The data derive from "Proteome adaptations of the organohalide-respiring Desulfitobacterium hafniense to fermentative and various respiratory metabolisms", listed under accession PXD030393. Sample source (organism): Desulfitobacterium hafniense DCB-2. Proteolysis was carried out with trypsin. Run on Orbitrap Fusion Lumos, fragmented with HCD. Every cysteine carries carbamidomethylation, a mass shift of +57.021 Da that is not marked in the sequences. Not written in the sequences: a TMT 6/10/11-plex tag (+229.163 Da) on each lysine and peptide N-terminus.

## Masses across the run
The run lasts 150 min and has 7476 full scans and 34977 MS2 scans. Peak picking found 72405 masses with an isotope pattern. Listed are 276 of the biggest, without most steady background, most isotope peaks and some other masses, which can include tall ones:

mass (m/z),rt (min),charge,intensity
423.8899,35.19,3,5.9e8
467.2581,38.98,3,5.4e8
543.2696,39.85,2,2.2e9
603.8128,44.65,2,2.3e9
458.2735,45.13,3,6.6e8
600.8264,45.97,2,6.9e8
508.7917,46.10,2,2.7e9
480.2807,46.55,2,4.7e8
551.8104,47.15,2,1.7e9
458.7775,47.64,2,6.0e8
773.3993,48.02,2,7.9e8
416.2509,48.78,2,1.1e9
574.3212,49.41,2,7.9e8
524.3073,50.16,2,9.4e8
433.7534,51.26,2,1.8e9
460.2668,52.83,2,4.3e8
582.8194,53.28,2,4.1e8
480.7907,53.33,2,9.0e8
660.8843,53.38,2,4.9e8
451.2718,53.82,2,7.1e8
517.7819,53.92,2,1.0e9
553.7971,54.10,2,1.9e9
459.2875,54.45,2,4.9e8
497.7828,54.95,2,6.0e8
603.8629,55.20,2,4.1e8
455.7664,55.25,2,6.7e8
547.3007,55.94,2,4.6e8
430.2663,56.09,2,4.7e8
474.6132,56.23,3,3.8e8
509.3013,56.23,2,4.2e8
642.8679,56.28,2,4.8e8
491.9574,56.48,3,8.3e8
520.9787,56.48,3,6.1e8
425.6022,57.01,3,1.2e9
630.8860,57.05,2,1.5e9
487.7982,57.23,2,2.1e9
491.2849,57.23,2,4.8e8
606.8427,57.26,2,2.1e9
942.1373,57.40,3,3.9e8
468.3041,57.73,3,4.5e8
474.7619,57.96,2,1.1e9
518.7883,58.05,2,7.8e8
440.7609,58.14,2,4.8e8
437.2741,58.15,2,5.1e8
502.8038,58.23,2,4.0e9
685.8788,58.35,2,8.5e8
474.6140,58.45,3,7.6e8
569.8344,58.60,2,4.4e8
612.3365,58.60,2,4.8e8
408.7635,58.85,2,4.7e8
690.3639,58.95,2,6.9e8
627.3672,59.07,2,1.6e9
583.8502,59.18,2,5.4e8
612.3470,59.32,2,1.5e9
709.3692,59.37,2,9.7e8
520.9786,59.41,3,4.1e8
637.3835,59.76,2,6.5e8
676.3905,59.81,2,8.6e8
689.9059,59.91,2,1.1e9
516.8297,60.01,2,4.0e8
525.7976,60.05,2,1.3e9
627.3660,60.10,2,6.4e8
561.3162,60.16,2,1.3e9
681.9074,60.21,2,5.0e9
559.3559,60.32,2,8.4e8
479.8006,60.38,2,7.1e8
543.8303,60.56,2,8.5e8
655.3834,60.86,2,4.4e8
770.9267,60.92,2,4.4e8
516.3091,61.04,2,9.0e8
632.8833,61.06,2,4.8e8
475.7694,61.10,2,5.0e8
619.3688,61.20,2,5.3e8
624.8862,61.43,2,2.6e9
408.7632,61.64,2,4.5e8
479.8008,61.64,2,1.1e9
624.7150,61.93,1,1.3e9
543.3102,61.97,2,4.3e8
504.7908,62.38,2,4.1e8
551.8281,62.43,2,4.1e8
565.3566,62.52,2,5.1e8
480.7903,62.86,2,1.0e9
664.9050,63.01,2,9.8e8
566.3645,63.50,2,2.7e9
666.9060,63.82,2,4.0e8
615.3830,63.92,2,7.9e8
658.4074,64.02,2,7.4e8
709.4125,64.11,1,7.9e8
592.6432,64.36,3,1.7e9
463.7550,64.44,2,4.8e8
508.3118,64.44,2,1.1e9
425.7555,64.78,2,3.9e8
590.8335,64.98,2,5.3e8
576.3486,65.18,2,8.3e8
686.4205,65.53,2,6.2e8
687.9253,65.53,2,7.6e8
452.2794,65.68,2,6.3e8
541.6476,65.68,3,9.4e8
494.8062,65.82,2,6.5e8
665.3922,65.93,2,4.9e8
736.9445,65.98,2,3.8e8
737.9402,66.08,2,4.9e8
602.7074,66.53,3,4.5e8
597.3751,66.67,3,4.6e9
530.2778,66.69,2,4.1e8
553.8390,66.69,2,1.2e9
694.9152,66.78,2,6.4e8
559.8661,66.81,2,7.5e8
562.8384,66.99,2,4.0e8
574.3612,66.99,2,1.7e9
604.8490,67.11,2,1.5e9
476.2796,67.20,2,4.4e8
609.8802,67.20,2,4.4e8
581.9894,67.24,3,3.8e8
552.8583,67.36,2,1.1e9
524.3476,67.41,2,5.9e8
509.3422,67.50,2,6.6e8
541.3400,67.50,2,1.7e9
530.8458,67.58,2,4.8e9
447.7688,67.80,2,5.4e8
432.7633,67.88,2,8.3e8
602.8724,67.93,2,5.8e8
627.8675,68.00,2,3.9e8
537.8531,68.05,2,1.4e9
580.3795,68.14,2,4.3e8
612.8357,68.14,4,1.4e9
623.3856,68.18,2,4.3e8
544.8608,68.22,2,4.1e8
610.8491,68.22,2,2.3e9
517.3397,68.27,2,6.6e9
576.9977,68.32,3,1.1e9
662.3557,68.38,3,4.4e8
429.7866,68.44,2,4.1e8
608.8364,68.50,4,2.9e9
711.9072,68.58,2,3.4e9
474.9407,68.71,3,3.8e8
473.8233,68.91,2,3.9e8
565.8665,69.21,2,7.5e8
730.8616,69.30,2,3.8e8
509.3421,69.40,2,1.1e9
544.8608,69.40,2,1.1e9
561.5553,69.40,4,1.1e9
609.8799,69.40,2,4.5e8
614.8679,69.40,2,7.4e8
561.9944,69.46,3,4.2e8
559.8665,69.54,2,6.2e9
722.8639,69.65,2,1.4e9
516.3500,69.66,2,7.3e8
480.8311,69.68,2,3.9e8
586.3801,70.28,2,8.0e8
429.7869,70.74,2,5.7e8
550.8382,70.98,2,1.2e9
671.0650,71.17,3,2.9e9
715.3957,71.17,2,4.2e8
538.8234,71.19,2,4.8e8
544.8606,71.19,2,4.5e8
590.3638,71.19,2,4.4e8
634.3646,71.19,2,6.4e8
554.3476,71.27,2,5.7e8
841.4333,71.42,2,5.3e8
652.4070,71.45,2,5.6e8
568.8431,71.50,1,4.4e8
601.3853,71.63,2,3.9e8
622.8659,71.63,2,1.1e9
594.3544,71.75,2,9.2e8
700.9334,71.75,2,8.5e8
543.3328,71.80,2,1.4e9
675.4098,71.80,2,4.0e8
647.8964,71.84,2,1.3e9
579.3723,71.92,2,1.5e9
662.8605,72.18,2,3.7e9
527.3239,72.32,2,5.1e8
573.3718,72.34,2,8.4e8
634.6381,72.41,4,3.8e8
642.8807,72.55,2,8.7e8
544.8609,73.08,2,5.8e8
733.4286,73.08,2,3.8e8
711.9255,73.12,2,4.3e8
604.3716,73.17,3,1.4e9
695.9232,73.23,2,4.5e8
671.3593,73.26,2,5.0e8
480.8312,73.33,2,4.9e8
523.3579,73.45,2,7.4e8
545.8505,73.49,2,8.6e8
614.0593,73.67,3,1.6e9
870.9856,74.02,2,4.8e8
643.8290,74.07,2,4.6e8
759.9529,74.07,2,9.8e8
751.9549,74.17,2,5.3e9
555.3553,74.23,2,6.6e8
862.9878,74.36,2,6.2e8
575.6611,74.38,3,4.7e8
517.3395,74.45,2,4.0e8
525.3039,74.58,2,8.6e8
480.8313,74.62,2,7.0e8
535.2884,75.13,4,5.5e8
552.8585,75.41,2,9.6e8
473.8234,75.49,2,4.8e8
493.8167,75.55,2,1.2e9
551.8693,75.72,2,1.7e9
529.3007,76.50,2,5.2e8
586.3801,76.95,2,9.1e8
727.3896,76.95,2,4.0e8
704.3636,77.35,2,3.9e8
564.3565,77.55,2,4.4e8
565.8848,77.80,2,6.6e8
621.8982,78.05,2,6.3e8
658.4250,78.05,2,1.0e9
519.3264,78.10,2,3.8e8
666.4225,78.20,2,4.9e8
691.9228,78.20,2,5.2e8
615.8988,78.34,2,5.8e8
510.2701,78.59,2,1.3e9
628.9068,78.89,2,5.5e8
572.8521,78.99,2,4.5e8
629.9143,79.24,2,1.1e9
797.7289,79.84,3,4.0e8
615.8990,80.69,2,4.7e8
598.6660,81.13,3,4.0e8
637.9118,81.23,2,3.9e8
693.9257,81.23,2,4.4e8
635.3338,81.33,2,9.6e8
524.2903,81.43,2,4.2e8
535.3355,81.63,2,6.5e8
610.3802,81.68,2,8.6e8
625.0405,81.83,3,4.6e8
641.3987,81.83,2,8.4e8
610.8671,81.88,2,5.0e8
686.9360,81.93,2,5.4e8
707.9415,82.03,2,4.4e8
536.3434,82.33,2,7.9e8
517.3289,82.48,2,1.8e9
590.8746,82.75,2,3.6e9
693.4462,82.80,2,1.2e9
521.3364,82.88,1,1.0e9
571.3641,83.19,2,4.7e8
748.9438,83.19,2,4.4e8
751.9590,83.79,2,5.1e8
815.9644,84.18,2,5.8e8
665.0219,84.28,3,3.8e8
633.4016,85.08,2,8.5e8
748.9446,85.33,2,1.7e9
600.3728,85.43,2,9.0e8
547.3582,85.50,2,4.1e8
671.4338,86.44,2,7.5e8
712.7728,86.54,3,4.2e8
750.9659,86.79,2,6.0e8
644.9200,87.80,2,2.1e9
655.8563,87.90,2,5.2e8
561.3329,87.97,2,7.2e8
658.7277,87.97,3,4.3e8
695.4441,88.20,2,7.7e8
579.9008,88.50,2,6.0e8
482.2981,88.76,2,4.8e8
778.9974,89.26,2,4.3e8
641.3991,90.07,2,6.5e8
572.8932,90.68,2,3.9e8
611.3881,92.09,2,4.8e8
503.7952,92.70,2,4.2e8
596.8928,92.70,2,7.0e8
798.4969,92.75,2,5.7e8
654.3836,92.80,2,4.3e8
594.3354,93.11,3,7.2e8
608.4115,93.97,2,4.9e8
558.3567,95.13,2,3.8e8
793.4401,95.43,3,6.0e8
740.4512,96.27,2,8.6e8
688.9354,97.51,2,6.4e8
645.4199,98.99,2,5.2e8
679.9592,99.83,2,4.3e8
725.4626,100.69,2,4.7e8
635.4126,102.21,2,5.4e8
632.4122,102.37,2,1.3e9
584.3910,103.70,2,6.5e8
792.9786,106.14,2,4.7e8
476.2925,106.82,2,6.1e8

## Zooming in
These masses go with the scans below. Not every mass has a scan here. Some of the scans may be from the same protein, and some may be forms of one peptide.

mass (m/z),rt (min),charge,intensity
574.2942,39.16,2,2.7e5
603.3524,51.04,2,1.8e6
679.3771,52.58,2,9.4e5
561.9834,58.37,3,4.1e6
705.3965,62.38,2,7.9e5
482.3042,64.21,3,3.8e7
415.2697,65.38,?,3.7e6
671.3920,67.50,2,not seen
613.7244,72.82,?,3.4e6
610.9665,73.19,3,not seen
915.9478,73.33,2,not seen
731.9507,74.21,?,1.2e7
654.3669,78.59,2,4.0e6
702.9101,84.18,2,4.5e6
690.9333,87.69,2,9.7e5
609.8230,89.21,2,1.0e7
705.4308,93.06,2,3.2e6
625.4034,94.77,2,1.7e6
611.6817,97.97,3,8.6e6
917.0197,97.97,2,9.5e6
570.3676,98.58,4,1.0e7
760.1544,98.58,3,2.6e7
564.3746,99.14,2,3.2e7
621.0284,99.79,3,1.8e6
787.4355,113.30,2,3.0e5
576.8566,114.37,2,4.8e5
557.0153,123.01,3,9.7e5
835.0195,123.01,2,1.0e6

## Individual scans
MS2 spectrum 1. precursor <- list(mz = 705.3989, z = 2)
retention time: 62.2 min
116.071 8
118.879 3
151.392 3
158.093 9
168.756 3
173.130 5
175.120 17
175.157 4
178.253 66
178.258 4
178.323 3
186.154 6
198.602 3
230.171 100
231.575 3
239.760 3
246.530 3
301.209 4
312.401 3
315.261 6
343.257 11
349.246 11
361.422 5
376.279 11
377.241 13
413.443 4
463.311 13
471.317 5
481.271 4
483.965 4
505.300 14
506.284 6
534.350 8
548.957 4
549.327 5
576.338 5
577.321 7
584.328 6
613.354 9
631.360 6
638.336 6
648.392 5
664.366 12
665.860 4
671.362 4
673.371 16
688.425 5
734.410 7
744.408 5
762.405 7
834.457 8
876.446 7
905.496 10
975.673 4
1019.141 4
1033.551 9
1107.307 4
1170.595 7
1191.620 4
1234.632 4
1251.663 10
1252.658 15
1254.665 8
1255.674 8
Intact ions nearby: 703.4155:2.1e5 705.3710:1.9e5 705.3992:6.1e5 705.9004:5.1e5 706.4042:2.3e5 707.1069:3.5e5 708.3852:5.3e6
Fragment annotation: 376.279 = y1, 463.311 = y2, 534.350 = y3, 648.392 = y4, 834.457 = y6, 905.496 = y7, 1033.551 = y8, 377.241 = b1, 505.300 = b2, 576.338 = b3, 762.405 = b5, 876.446 = b6, 631.360 = y4-NH3, 349.246 = a1, 734.410 = a5, 230.171 = tag ion
Proposed peptide: FQAGQ[Deamidated]NASK, firm

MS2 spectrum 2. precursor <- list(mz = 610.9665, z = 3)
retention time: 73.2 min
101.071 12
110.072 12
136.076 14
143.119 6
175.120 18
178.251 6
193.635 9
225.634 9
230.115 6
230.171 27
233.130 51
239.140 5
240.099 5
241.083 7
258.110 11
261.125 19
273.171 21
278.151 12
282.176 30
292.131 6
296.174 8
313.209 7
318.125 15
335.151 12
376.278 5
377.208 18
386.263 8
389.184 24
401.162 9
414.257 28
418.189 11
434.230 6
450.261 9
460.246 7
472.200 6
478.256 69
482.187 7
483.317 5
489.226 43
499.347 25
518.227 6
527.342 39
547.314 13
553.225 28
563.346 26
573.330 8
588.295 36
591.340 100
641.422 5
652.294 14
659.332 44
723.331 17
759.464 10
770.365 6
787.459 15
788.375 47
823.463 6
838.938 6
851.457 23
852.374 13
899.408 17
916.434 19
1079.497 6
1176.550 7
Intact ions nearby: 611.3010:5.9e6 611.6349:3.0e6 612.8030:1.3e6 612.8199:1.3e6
Fragment annotation: 175.120 = y1, 335.151 = y2, 482.187 = y3, 553.225 = y4, 652.294 = y5, 723.331 = y6, 852.374 = y7, 377.208 = b1, 478.256 = b2, 591.340 = b3, 851.457 = b5, 318.125 = y2-NH3, 418.189 = y3-CH4SO, 489.226 = y4-CH4SO, 588.295 = y5-CH4SO, 659.332 = y6-CH4SO, 788.375 = y7-CH4SO, 916.434 = y8-CH4SO, 1079.497 = y9-CH4SO, 1176.550 = y10-CH4SO, 414.257 = b2-CH4SO, 460.246 = b2-H2O, 527.342 = b3-CH4SO, 573.330 = b3-H2O, 787.459 = b5-CH4SO, 450.261 = a2, 563.346 = a3, 823.463 = a5, 389.184 = internal-PYQ, 518.227 = internal-PYQE, 101.071 = Imm-Q, 136.076 = Imm-Y, 230.171 = tag ion
Proposed peptide: M[Oxidation]TIPYQEAVAM[Oxidation]CR, firm

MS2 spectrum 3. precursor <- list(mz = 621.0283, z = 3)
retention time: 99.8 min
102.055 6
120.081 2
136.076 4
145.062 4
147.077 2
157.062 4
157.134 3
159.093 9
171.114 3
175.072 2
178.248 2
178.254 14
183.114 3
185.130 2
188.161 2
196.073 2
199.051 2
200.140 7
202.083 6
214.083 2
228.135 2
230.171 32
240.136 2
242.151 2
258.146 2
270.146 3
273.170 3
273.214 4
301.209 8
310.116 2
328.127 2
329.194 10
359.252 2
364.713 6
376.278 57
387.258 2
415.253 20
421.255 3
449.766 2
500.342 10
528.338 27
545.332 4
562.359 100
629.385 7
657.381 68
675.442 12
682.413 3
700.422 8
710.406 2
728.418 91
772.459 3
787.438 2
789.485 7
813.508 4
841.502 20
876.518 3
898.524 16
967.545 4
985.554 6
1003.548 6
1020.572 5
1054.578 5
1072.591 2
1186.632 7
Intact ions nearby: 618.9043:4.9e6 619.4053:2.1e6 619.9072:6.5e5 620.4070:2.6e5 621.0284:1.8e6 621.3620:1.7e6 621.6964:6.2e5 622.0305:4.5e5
Fragment annotation: 376.278 = y1, 562.359 = y2, 675.442 = y3, 789.485 = y4, 876.518 = y5, 1020.572 = y7, 301.209 = b1, 415.253 = b2, 528.338 = b3, 657.381 = b4, 728.418 = b5, 841.502 = b6, 898.524 = b7, 985.554 = b8, 1072.591 = b9, 1186.632 = b10, 359.252 = y1-NH3, 545.332 = y2-NH3, 273.170 = y2-NH3 2+, 772.459 = y4-NH3, 1003.548 = y7-NH3, 710.406 = b5-H2O, 967.545 = b8-H2O, 1054.578 = b9-H2O, 273.214 = a1, 387.258 = a2, 500.342 = a3, 629.385 = a4, 700.422 = a5, 813.508 = a6, 145.062 = internal-GS, 147.077 = internal-SS-CO, 157.062 = internal-SS-H2O, 157.134 = internal-AL-CO, 171.114 = internal-LG, 175.072 = internal-SS, 185.130 = internal-AL, 200.140 = internal-NL-CO, 202.083 = internal-SN, 228.135 = internal-NL, 240.136 = internal-LGS-H2O, 242.151 = internal-ALG, 258.146 = internal-LGS, 102.055 = Imm-E, 159.093 = Imm-W, 230.171 = tag ion
Proposed peptide: ANLEALGSSNIWK, firm

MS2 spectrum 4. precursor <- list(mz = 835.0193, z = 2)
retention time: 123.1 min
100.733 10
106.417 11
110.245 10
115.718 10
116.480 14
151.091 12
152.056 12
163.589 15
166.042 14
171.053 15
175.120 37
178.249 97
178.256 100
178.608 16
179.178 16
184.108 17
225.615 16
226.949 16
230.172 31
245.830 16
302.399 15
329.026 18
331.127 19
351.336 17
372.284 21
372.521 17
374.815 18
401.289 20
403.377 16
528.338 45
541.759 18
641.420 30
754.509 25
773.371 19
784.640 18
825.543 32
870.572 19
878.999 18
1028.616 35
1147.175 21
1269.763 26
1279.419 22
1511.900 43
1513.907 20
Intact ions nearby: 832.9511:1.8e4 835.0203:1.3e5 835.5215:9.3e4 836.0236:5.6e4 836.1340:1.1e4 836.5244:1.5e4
Fragment annotation: 175.120 = y1, 401.289 = y3, 1028.616 = y9, 1269.763 = y11, 528.338 = b3, 641.420 = b4, 754.509 = b5, 825.543 = b6, 372.284 = a2, 331.127 = internal-SQD, 230.172 = tag ion
Proposed peptide: GLQILALSQDLLR, firm

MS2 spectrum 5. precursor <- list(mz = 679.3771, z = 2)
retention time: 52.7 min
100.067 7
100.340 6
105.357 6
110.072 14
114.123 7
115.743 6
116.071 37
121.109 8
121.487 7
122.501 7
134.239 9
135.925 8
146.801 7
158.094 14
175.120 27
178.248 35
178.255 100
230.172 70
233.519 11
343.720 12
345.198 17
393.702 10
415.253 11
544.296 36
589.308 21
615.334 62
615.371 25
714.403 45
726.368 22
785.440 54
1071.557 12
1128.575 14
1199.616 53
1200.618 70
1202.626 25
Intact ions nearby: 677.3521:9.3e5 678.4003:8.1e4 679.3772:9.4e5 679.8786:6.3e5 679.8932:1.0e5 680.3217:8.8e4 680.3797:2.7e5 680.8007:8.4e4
Fragment annotation: 175.120 = y1, 1071.557 = y11, 415.253 = b3, 544.296 = b4, 615.334 = b5, 714.403 = b6, 785.440 = b7, 158.094 = y1-NH3, 230.172 = tag ion
Proposed peptide: GGAEAVAVNGQR, firm

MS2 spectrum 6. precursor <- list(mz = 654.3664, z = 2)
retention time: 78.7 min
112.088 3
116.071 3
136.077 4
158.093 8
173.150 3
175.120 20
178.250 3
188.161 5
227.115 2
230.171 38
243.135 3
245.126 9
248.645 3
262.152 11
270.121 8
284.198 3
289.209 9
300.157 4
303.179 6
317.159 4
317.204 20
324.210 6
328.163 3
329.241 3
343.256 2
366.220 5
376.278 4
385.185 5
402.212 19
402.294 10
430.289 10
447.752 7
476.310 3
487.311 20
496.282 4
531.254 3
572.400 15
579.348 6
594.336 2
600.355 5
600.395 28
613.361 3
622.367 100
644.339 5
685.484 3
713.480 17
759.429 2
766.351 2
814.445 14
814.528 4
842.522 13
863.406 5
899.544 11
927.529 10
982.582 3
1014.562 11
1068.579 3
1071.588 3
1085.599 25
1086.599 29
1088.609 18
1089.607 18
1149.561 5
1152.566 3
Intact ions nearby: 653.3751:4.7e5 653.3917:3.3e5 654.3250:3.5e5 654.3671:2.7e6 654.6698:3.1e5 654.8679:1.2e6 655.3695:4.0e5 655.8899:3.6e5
Fragment annotation: 175.120 = y1, 262.152 = y2, 317.204 = b1, 430.289 = b2, 487.311 = b3, 600.395 = b4, 713.480 = b5, 842.522 = b6, 899.544 = b7, 158.093 = y1-NH3, 245.126 = y2-NH3, 531.254 = y5-CH4SO, 644.339 = y6-CH4SO, 402.212 = y7-H2O 2+, 814.445 = y8-CH4SO, 927.529 = y9-CH4SO, 982.582 = b8-CH4SO, 289.209 = a1, 402.294 = a2, 572.400 = a4, 685.484 = a5, 814.528 = a6, 622.367 = parent-CH4SO 2+, 284.198 = internal-IGI, 300.157 = internal-LEG, 112.088 = Imm-R-NH3, 230.171 = tag ion
Proposed peptide: SIGILEGM[Oxidation]SR, firm

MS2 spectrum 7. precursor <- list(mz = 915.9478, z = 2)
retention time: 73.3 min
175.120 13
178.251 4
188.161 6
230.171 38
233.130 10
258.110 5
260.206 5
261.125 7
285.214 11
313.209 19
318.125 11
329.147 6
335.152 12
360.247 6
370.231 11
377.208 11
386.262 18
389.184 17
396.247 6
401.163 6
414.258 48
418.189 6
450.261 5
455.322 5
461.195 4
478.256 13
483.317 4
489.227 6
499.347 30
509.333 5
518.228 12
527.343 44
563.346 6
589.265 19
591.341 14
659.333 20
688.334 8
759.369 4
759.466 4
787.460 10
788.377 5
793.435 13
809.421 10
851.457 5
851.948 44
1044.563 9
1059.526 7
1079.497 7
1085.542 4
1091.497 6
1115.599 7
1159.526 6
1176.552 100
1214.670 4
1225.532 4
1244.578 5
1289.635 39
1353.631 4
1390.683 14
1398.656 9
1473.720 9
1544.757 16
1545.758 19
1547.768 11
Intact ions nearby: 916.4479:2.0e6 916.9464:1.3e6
The same neutral mass as scan 2, at another charge and at about the same time. Shared peaks include that scan's b1, b2, b3, b5, y1 and y2.
Fragment annotation: 175.120 = y1, 335.152 = y2, 1353.631 = y11, 377.208 = b1, 478.256 = b2, 591.341 = b3, 851.457 = b5, 318.125 = y2-NH3, 418.189 = y3-CH4SO, 489.227 = y4-CH4SO, 659.333 = y6-CH4SO, 788.377 = y7-CH4SO, 1079.497 = y9-CH4SO, 1176.552 = y10-CH4SO, 1289.635 = y11-CH4SO, 1390.683 = y12-CH4SO, 414.258 = b2-CH4SO, 527.343 = b3-CH4SO, 787.460 = b5-CH4SO, 1044.563 = b7-CH4SO, 1115.599 = b8-CH4SO, 1214.670 = b9-CH4SO, 450.261 = a2, 563.346 = a3, 230.171 = tag ion
Proposed peptide: M[Oxidation]TIPYQEAVAM[Oxidation]CR, good

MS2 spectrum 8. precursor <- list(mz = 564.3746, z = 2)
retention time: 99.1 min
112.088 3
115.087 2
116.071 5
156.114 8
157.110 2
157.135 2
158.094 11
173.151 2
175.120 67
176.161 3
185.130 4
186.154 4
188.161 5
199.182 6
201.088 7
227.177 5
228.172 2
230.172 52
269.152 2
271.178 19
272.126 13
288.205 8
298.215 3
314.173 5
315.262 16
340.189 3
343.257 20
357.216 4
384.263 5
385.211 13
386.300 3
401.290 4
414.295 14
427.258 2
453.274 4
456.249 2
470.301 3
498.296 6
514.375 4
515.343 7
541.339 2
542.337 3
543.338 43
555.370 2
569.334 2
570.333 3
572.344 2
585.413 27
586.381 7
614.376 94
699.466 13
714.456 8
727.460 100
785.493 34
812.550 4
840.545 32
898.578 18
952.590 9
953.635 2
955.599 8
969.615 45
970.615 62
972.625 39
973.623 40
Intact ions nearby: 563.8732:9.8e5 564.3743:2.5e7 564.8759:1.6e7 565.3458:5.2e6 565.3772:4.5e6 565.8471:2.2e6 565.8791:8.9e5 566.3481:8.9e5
Fragment annotation: 175.120 = y1, 288.205 = y2, 401.290 = y3, 514.375 = y4, 585.413 = y5, 714.456 = y6, 785.493 = y7, 343.257 = b1, 414.295 = b2, 543.338 = b3, 614.376 = b4, 727.460 = b5, 840.545 = b6, 953.635 = b7, 157.110 = y1-H2O, 158.094 = y1-NH3, 271.178 = y2-NH3, 384.263 = y3-NH3, 315.262 = a1, 386.300 = a2, 515.343 = a3, 586.381 = a4, 699.466 = a5, 812.550 = a6, 555.370 = parent-H2O 2+, 157.135 = internal-AL-CO, 185.130 = internal-AL, 199.182 = internal-LI-CO, 201.088 = internal-AE, 227.177 = internal-LI, 272.126 = internal-AEA, 298.215 = internal-ALI, 314.173 = internal-EAL, 385.211 = internal-AEAL, 427.258 = internal-EALI, 112.088 = Imm-R-NH3, 230.172 = tag ion
Proposed peptide: LAEALILR, firm

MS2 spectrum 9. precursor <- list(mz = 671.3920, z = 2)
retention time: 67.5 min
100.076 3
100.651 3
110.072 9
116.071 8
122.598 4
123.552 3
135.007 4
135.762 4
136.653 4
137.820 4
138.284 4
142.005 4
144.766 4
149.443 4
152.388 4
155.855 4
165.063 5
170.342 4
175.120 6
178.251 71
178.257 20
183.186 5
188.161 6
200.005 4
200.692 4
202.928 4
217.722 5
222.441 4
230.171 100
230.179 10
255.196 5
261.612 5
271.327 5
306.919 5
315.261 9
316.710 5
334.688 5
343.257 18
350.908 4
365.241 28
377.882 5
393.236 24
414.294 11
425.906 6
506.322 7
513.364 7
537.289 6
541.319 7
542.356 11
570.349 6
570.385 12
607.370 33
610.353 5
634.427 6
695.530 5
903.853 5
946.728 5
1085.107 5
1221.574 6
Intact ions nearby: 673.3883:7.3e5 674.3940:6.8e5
Fragment annotation: nothing assigned
Proposed peptide: unidentified

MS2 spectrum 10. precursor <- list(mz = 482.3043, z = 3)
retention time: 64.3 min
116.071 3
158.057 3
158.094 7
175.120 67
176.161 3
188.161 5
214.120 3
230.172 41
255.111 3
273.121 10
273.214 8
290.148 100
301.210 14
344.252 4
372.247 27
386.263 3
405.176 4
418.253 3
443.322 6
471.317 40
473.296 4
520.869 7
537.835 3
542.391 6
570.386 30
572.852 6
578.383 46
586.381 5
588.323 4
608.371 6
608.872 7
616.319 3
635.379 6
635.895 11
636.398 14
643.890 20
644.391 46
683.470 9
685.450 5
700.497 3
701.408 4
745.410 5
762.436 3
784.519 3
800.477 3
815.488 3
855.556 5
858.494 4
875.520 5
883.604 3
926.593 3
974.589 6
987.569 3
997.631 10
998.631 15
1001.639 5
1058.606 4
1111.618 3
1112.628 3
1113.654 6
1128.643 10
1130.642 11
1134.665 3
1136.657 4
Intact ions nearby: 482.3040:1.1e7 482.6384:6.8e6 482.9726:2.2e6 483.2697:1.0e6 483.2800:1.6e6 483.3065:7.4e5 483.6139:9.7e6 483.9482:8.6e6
Fragment annotation: 175.120 = y1, 290.148 = y2, 405.176 = y3, 762.436 = y4, 875.520 = y5, 974.589 = y6, 572.852 = y8 2+, 301.210 = b1, 372.247 = b2, 471.317 = b3, 570.386 = b4, 683.470 = b5, 520.869 = b6 2+, 578.383 = b7 2+, 635.895 = b8 2+, 158.094 = y1-NH3, 273.121 = y2-NH3, 745.410 = y4-NH3, 858.494 = y5-NH3, 273.214 = a1, 344.252 = a2, 443.322 = a3, 542.391 = a4, 473.296 = internal-KD, 586.381 = internal-IKD, 588.323 = internal-KDD, 685.450 = internal-VIKD, 701.408 = internal-IKDD, 230.172 = tag ion, 636.398 = b8 2+ M+1
Proposed peptide: AAVVIKDDR, firm

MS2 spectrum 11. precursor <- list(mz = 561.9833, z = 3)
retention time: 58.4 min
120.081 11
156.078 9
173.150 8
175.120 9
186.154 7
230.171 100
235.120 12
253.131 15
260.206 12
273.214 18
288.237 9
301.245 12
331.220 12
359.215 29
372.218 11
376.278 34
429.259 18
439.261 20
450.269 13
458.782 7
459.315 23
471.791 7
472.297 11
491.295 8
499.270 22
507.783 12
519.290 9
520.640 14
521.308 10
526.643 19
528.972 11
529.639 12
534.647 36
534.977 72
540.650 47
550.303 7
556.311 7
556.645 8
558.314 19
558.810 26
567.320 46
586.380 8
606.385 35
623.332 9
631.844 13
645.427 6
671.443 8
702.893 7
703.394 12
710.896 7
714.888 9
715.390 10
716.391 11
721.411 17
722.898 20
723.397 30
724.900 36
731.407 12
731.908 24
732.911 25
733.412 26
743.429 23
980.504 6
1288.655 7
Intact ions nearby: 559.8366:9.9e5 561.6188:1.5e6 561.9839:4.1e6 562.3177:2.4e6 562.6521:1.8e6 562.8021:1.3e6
Fragment annotation: 376.278 = y1, 359.215 = b1, 472.297 = b2, 743.429 = b4, 372.218 = b4 2+, 450.269 = b5 2+, 507.783 = b6 2+, 459.315 = y2-CH4SO, 606.385 = y3-CH4SO, 721.411 = y4-CH4SO, 499.270 = b6-NH3 2+, 331.220 = a1, 540.650 = parent-CH4SO 3+, 556.311 = parent-NH3 3+, 120.081 = Imm-F, 230.171 = tag ion, 556.645 = parent-NH3 3+ M+1
Proposed peptide: ELRDRDFM[Oxidation]K, firm

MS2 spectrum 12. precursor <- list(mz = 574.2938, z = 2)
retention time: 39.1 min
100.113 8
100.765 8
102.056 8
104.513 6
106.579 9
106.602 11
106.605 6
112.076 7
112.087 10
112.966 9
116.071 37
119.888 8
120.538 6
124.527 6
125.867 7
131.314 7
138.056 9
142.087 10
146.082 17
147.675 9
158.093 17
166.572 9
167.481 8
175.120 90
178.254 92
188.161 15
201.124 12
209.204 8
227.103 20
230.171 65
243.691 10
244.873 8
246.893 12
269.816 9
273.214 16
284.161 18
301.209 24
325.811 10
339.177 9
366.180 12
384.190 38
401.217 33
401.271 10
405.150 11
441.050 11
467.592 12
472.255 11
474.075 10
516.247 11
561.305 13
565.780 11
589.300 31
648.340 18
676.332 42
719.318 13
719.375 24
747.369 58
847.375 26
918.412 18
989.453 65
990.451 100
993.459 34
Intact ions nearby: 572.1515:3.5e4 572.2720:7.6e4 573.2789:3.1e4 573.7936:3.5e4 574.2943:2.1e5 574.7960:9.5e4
Fragment annotation: 175.120 = y1, 401.217 = y3, 472.255 = y4, 719.318 = y6, 847.375 = y7, 301.209 = b1, 589.300 = b3, 676.332 = b4, 747.369 = b5, 158.093 = y1-NH3, 384.190 = y3-NH3, 273.214 = a1, 401.271 = a2, 561.305 = a3, 648.340 = a4, 719.375 = a5, 565.780 = parent-NH3 2+, 102.056 = Imm-E, 112.087 = Imm-R-NH3, 230.171 = tag ion
Proposed peptide: AQCSAPER, firm

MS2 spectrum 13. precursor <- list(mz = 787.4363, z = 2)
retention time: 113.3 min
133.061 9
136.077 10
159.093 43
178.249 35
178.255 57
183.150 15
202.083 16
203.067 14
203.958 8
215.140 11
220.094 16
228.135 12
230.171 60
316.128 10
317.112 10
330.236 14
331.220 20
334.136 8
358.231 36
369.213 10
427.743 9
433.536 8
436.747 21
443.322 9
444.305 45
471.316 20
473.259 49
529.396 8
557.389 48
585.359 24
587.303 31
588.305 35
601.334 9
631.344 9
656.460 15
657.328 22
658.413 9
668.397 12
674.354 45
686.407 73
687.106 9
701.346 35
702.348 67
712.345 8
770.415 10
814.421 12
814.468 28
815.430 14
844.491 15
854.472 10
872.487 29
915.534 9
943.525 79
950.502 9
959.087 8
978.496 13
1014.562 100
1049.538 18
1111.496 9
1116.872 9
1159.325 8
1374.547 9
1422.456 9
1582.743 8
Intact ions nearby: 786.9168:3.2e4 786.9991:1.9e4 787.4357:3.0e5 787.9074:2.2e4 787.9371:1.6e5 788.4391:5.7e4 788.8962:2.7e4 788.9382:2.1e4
Fragment annotation: 133.061 = y1, 220.094 = y2, 334.136 = y3, 631.344 = y6, 358.231 = b1, 471.316 = b2, 585.359 = b3, 686.407 = b4, 872.487 = b5, 943.525 = b6, 1014.562 = b7, 202.083 = y2-H2O, 203.067 = y2-NH3, 316.128 = y3-H2O, 317.112 = y3-NH3, 668.397 = b4-H2O, 854.472 = b5-H2O, 330.236 = a1, 443.322 = a2, 658.413 = a4, 844.491 = a5, 915.534 = a6, 159.093 = Imm-W, 230.171 = tag ion
Proposed peptide: QINTWAAILNSN, firm

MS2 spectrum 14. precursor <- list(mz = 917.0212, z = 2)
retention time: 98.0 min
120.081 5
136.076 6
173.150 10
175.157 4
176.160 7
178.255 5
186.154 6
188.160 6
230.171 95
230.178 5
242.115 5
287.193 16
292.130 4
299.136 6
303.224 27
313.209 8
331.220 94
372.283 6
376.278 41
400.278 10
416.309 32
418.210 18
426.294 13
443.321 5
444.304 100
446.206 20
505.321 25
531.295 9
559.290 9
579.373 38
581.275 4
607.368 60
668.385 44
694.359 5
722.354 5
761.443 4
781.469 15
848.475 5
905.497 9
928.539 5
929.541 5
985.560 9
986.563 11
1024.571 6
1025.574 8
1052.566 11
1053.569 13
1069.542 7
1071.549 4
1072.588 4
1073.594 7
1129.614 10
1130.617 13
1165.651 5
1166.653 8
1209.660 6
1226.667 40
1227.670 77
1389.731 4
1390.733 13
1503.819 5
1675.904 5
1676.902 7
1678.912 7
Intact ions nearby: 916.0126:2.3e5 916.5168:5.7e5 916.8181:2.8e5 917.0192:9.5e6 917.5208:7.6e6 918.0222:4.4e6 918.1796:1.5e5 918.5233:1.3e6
Fragment annotation: 376.278 = y1, 505.321 = y2, 668.385 = y3, 781.469 = y4, 928.539 = y5, 985.560 = y6, 1072.588 = y7, 1129.614 = y8, 1226.667 = y9, 1389.731 = y10, 331.220 = b1, 444.304 = b2, 607.368 = b3, 761.443 = b5, 848.475 = b6, 905.497 = b7, 1052.566 = b8, 1165.651 = b9, 426.294 = b2-H2O, 303.224 = a1, 416.309 = a2, 579.373 = a3, 1024.571 = a8, 242.115 = internal-PGS, 292.130 = internal-SGF, 299.136 = internal-PGSG, 446.206 = internal-PGSGF, 559.290 = internal-PGSGFI, 120.081 = Imm-F, 136.076 = Imm-Y, 230.171 = tag ion, 929.541 = y5 M+1, 1053.569 = b8 M+1, 1130.617 = y8 M+1
Proposed peptide: TLYPGSGFIYEK, firm

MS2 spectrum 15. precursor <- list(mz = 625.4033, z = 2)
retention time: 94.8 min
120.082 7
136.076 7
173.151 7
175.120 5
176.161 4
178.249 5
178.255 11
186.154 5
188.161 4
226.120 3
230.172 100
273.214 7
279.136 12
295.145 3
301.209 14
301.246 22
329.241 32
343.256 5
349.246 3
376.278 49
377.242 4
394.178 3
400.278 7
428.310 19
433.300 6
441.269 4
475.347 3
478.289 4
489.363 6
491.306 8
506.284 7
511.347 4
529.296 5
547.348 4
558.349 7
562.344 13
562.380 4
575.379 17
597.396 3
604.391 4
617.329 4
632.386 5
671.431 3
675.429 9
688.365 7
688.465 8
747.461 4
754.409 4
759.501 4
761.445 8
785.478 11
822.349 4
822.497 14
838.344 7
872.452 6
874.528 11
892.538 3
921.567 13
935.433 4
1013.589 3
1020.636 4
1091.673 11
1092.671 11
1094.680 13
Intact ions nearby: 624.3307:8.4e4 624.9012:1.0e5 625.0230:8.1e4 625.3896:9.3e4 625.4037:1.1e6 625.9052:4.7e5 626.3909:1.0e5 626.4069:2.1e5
Fragment annotation: 376.278 = y1, 491.306 = y2, 562.344 = y3, 675.429 = y4, 822.497 = y5, 921.567 = y6, 329.241 = b1, 428.310 = b2, 575.379 = b3, 688.465 = b4, 759.501 = b5, 874.528 = b6, 301.246 = a1, 120.082 = Imm-F, 230.172 = tag ion
Proposed peptide: VVFLADK, firm

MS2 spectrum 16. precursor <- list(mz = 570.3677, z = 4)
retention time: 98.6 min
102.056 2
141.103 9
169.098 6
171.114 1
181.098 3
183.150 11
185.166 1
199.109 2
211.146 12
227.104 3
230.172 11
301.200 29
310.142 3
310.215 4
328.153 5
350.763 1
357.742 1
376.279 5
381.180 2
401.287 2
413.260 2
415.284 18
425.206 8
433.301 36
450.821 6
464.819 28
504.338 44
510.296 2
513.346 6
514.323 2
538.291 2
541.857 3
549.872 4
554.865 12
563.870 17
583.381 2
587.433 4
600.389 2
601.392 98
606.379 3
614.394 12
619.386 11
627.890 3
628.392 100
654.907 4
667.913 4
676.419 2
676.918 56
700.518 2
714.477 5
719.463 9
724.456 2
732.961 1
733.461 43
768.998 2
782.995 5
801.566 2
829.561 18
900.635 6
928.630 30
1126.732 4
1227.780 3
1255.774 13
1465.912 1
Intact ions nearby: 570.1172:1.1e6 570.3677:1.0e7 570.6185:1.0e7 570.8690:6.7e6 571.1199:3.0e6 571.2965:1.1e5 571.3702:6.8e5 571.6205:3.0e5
Fragment annotation: 376.279 = y1, 433.301 = y2, 504.338 = y3, 601.392 = y4, 301.200 = y4 2+, 714.477 = y5, 357.742 = y5 2+, 587.433 = b1, 700.518 = b2, 350.763 = b2 2+, 829.561 = b3, 415.284 = b3 2+, 928.630 = b4, 464.819 = b4 2+, 513.346 = b5 2+, 1126.732 = b6, 563.870 = b6 2+, 1255.774 = b7, 628.392 = b7 2+, 676.918 = b8 2+, 1465.912 = b9, 733.461 = b9 2+, 782.995 = b10 2+, 583.381 = y4-H2O, 554.865 = b6-H2O 2+, 619.386 = b7-H2O 2+, 667.913 = b8-H2O 2+, 724.456 = b9-H2O 2+, 801.566 = a3, 900.635 = a4, 1227.780 = a7, 141.103 = internal-PA-CO, 169.098 = internal-PA, 171.114 = internal-PT-CO, 181.098 = internal-PT-H2O, 183.150 = internal-PL-CO, 199.109 = internal-PT, 211.146 = internal-PL, 227.104 = internal-EP, 310.142 = internal-PTE-H2O, 310.215 = internal-PLV, 328.153 = internal-PTE, 425.206 = internal-PTEP, 538.291 = internal-PTEPL, 102.056 = Imm-E, 230.172 = tag ion
Proposed peptide: KLEVPTEPLVIPAGK, firm

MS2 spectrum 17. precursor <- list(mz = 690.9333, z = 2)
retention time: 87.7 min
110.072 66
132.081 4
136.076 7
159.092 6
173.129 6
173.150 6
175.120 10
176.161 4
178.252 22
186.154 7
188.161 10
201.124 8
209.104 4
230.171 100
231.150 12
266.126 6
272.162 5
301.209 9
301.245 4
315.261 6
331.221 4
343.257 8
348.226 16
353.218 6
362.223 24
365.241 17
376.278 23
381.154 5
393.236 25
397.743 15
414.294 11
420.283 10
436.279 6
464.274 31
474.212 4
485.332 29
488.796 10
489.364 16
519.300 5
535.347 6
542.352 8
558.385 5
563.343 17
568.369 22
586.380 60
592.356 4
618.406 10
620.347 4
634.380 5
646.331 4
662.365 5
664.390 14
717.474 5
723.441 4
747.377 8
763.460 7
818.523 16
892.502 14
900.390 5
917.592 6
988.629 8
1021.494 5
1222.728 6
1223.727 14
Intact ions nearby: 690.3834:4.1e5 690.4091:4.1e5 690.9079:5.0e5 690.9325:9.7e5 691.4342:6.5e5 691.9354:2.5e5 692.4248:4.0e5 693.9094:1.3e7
Fragment annotation: 376.278 = y1, 489.364 = y2, 618.406 = y3, 717.474 = y4, 818.523 = y5, 917.592 = y6, 988.629 = y7, 393.236 = b1, 464.274 = b2, 563.343 = b3, 664.390 = b4, 763.460 = b5, 892.502 = b6, 365.241 = a1, 436.279 = a2, 535.347 = a3, 272.162 = internal-AVT, 136.076 = Imm-Y, 230.171 = tag ion
Proposed peptide: YAVTVELK, firm

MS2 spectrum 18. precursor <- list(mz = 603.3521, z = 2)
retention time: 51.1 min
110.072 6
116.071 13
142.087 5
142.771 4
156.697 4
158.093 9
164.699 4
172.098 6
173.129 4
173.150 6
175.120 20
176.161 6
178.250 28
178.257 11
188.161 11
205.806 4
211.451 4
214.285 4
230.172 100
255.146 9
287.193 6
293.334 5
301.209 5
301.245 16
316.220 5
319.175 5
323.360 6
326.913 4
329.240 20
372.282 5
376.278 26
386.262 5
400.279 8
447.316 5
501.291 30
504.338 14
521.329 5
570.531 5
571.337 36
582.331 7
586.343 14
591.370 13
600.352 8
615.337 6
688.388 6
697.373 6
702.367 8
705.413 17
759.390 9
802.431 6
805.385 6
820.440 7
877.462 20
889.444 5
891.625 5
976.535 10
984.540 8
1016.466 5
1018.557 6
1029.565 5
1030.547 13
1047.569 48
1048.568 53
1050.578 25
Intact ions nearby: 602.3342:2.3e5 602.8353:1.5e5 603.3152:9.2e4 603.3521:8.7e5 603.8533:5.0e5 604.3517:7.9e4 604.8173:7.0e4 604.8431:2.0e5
Fragment annotation: 376.278 = y1, 447.316 = y2, 504.338 = y3, 591.370 = y4, 705.413 = y5, 820.440 = y6, 877.462 = y7, 329.240 = b1, 386.262 = b2, 501.291 = b3, 615.337 = b4, 702.367 = b5, 759.390 = b6, 688.388 = y5-NH3, 802.431 = y6-H2O, 301.245 = a1, 230.172 = tag ion
Proposed peptide: VGDNSGAK, firm

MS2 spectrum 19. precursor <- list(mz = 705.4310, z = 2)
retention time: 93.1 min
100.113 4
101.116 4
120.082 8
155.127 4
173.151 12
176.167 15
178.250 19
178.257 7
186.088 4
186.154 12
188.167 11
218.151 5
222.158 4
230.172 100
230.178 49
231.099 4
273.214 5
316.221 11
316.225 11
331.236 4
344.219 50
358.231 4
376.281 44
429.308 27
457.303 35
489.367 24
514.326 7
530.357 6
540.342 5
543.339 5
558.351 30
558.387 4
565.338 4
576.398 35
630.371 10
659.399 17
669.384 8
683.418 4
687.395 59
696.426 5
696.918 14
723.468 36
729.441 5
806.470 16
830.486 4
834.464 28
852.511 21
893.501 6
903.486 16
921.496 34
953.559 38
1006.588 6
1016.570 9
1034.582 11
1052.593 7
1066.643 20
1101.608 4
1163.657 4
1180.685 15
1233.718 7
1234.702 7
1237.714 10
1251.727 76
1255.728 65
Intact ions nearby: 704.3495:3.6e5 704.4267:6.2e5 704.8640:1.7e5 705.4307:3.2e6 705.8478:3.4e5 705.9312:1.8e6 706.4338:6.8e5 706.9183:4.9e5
Fragment annotation: 376.281 = y1, 489.367 = y2, 576.398 = y3, 723.468 = y4, 852.511 = y5, 953.559 = y6, 1066.643 = y7, 344.219 = b1, 457.303 = b2, 558.351 = b3, 687.395 = b4, 834.464 = b5, 921.496 = b6, 1034.582 = b7, 558.387 = y3-H2O, 540.342 = b3-H2O, 669.384 = b4-H2O, 903.486 = b6-H2O, 1016.570 = b7-H2O, 316.221 = a1, 429.308 = a2, 530.357 = a3, 659.399 = a4, 806.470 = a5, 893.501 = a6, 1006.588 = a7, 696.426 = parent-H2O 2+, 696.918 = parent-NH3 2+, 231.099 = internal-TE, 120.082 = Imm-F, 230.172 = tag ion
Proposed peptide: NLTEFSLK, firm

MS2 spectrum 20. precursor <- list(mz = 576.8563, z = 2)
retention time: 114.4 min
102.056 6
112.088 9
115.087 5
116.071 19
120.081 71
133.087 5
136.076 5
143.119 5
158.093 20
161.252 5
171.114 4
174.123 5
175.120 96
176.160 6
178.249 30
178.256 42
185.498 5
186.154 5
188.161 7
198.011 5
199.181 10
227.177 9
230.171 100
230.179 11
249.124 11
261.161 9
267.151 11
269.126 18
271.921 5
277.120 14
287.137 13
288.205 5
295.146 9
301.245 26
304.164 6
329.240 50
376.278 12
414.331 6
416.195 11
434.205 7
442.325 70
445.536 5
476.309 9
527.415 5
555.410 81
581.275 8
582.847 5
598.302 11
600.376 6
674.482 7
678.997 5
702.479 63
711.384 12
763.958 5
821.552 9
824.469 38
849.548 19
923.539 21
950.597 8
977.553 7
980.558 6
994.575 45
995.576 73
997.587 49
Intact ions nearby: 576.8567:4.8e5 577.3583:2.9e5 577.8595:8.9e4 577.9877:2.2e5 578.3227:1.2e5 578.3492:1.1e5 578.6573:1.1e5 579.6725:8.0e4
Fragment annotation: 175.120 = y1, 304.164 = y2, 598.302 = y4, 711.384 = y5, 824.469 = y6, 329.240 = b1, 442.325 = b2, 555.410 = b3, 702.479 = b4, 849.548 = b5, 158.093 = y1-NH3, 287.137 = y2-NH3, 434.205 = y3-NH3, 581.275 = y4-NH3, 301.245 = a1, 414.331 = a2, 527.415 = a3, 674.482 = a4, 821.552 = a5, 199.181 = internal-LL-CO, 227.177 = internal-LL, 249.124 = internal-FE-CO, 261.161 = internal-LF, 267.151 = internal-FF-CO, 277.120 = internal-FE, 295.146 = internal-FF, 102.056 = Imm-E, 112.088 = Imm-R-NH3, 120.081 = Imm-F, 230.171 = tag ion
Proposed peptide: VLLFFER, firm

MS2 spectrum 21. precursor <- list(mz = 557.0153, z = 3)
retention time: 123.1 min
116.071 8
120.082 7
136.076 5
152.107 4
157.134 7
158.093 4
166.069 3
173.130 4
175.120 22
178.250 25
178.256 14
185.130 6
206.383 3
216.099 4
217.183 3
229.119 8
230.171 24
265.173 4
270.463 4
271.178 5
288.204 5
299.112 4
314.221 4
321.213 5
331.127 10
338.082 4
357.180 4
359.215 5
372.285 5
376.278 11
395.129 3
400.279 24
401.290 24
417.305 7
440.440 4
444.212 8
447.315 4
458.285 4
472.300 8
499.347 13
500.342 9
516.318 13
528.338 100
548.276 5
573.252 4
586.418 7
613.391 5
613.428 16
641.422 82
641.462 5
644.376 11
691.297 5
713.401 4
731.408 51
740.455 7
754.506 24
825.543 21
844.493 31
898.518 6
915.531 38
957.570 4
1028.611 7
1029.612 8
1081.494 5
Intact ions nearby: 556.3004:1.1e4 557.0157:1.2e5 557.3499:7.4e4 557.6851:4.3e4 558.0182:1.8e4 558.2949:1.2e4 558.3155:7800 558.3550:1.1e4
Same neutral mass as scan 4, in a different charge state and at about the same time. Shared peaks include scan 4's b3, b4, b5, b6, y1, y3 and y9.
Fragment annotation: 175.120 = y1, 288.204 = y2, 401.290 = y3, 516.318 = y4, 644.376 = y5, 731.408 = y6, 844.493 = y7, 915.531 = y8, 1028.611 = y9, 400.279 = b2, 528.338 = b3, 641.422 = b4, 754.506 = b5, 825.543 = b6, 158.093 = y1-NH3, 271.178 = y2-NH3, 713.401 = y6-H2O, 372.285 = a2, 500.342 = a3, 613.428 = a4, 157.134 = internal-LA-CO, 185.130 = internal-LA, 216.099 = internal-SQ, 229.119 = internal-DL, 331.127 = internal-SQD, 357.180 = internal-QDL, 444.212 = internal-LSQD, 230.171 = tag ion, 1029.612 = y9 M+1
Proposed peptide: GLQILALSQDLLR, firm

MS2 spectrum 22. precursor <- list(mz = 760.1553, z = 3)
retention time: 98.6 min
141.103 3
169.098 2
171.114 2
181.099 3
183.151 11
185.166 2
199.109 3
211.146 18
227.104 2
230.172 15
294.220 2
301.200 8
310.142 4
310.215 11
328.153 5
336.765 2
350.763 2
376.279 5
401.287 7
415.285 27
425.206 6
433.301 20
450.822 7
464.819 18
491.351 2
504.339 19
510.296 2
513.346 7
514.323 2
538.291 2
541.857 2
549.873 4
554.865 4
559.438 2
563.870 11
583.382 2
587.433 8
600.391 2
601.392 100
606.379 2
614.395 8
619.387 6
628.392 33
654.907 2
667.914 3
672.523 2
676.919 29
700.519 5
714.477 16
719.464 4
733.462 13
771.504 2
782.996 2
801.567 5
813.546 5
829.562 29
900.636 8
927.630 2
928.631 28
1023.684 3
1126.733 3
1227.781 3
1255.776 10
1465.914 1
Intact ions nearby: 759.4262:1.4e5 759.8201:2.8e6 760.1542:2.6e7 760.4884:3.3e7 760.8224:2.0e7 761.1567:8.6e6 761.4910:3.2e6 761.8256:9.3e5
The same neutral mass as scan 16, at another charge and at about the same time. The peaks in common include that scan's b9 2+, b10 2+, y1, y2, y3, y4, y4 2+ and y5.
Fragment annotation: 376.279 = y1, 433.301 = y2, 504.339 = y3, 601.392 = y4, 301.200 = y4 2+, 714.477 = y5, 813.546 = y6, 1023.684 = y8, 587.433 = b1, 294.220 = b1 2+, 700.519 = b2, 350.763 = b2 2+, 829.562 = b3, 415.285 = b3 2+, 928.631 = b4, 464.819 = b4 2+, 513.346 = b5 2+, 1126.733 = b6, 563.870 = b6 2+, 1255.776 = b7, 628.392 = b7 2+, 676.919 = b8 2+, 1465.914 = b9, 733.462 = b9 2+, 782.996 = b10 2+, 583.382 = y4-H2O, 554.865 = b6-H2O 2+, 619.387 = b7-H2O 2+, 667.914 = b8-H2O 2+, 559.438 = a1, 672.523 = a2, 801.567 = a3, 900.636 = a4, 1227.781 = a7, 141.103 = internal-PA-CO, 169.098 = internal-PA, 171.114 = internal-PT-CO, 181.099 = internal-PT-H2O, 183.151 = internal-PL-CO, 199.109 = internal-PT, 211.146 = internal-PL, 227.104 = internal-EP, 310.142 = internal-PTE-H2O, 310.215 = internal-PLV, 328.153 = internal-PTE, 425.206 = internal-PTEP, 538.291 = internal-PTEPL, 230.172 = tag ion
Proposed peptide: KLEVPTEPLVIPAGK, firm

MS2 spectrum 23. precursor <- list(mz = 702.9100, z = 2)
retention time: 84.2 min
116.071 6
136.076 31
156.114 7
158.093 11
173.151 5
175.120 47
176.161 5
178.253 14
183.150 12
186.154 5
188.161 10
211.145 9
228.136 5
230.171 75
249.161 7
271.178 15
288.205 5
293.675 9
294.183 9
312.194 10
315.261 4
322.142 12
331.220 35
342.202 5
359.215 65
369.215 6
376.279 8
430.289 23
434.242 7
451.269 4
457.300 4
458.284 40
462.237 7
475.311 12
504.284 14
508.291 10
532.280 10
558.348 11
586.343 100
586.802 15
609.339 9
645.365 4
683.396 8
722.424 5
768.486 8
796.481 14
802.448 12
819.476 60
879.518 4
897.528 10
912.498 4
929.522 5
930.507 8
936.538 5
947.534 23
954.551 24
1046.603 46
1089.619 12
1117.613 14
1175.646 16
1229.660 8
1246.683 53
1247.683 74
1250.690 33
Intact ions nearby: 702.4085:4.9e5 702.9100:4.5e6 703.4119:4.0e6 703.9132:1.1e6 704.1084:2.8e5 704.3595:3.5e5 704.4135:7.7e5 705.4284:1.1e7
Fragment annotation: 175.120 = y1, 288.205 = y2, 451.269 = y3, 508.291 = y4, 609.339 = y5, 722.424 = y6, 819.476 = y7, 947.534 = y8, 1046.603 = y9, 359.215 = b1, 458.284 = b2, 586.343 = b3, 683.396 = b4, 796.481 = b5, 897.528 = b6, 954.551 = b7, 1117.613 = b8, 158.093 = y1-NH3, 271.178 = y2-NH3, 434.242 = y3-NH3, 802.448 = y7-NH3, 929.522 = y8-H2O, 930.507 = y8-NH3, 879.518 = b6-H2O, 936.538 = b7-H2O, 331.220 = a1, 430.289 = a2, 558.348 = a3, 768.486 = a5, 1089.619 = a8, 183.150 = internal-PL-CO, 211.145 = internal-PL, 228.136 = internal-VQ, 294.183 = internal-PLT-H2O, 312.194 = internal-PLT, 322.142 = internal-TGY, 369.215 = internal-PLTG, 532.280 = internal-PLTGY, 645.365 = internal-PLTGYI, 136.076 = Imm-Y, 230.171 = tag ion
Proposed peptide: EVQPLTGYIR, firm

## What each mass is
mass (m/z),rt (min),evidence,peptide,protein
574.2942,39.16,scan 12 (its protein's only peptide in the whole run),AQCSAPER,DNA alkylation repair protein (B8FSJ8) (rests on one peptide)
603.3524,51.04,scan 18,VGDNSGAK,rplN
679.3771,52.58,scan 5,GGAEAVAVNGQR,DUF881 domain-containing protein (B8FZD2)
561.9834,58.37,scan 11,ELRDRDFM[Oxidation]K,rplN
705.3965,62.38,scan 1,FQAGQ[Deamidated]NASK,DUF881 domain-containing protein (B8FZD2)
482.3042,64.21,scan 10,AAVVIKDDR,rplN
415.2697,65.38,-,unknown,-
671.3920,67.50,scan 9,unknown,-
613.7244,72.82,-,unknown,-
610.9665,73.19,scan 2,M[Oxidation]TIPYQEAVAM[Oxidation]CR,Oligopeptidase F (B8G012)
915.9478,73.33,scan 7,M[Oxidation]TIPYQEAVAM[Oxidation]CR,Oligopeptidase F (B8G012)
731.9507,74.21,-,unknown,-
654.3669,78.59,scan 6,SIGILEGM[Oxidation]SR,Filamentation induced by cAMP protein Fic (B8FWJ1)
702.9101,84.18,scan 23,EVQPLTGYIR,Cys-tRNA(Pro)/Cys-tRNA(Cys) deacylase (B8G0D7)
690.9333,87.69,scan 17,YAVTVELK,Thioesterase superfamily protein (B8FYP2)
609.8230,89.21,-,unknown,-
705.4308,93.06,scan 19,NLTEFSLK,YlqD protein (B8FW12)
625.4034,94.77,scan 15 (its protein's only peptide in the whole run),VVFLADK,bis(5'-nucleosyl)-tetraphosphatase (symmetrical) (B8FSY6) (rests on one peptide)
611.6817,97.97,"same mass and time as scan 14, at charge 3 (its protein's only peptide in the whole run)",TLYPGSGFIYEK,Histone deacetylase superfamily (B8FWE7) (rests on one peptide)
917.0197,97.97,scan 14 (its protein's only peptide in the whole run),TLYPGSGFIYEK,Histone deacetylase superfamily (B8FWE7) (rests on one peptide)
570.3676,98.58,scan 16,KLEVPTEPLVIPAGK,DUF881 domain-containing protein (B8FZD2)
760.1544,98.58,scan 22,KLEVPTEPLVIPAGK,DUF881 domain-containing protein (B8FZD2)
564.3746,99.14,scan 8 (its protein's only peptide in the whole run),LAEALILR,Septicolysin (B8FQS1) (rests on one peptide)
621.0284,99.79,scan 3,ANLEALGSSNIWK,Thioesterase superfamily protein (B8FYP2)
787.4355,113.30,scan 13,QINTWAAILNSN,Oligopeptidase F (B8G012)
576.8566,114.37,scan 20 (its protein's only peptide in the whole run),VLLFFER,Uncharacterized protein (B8FYE1) (rests on one peptide)
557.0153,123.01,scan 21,GLQILALSQDLLR,Cys-tRNA(Pro)/Cys-tRNA(Cys) deacylase (B8G0D7)
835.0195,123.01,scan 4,GLQILALSQDLLR,Cys-tRNA(Pro)/Cys-tRNA(Cys) deacylase (B8G0D7)

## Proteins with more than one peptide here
- Scans 1, 5, 16 and 22: 3 peptides of DUF881 domain-containing protein (Dhaf_0147, B8FZD2). These scans cover residues 69-77, 137-148 and 208-222 of its 236 residues.
- Scans 2, 7 and 13: 2 peptides of Oligopeptidase F (Dhaf_3050, B8G012). These scans cover residues 229-240 and 316-328 of its 599 residues.
- Scans 3 and 17: 2 peptides of Thioesterase superfamily protein (Dhaf_2942, B8FYP2). These scans cover residues 2-14 and 71-78 of its 135 residues.
- Scans 4, 21 and 23: 2 peptides of Cys-tRNA(Pro)/Cys-tRNA(Cys) deacylase (Dhaf_4879, B8G0D7). These scans cover residues 94-103 and 137-149 of its 162 residues.
- Scans 10, 11 and 18: 3 peptides of Large ribosomal subunit protein uL14 (rplN, B8G1X6). These scans cover residues 10-17, 83-91 and 105-113 of its 122 residues.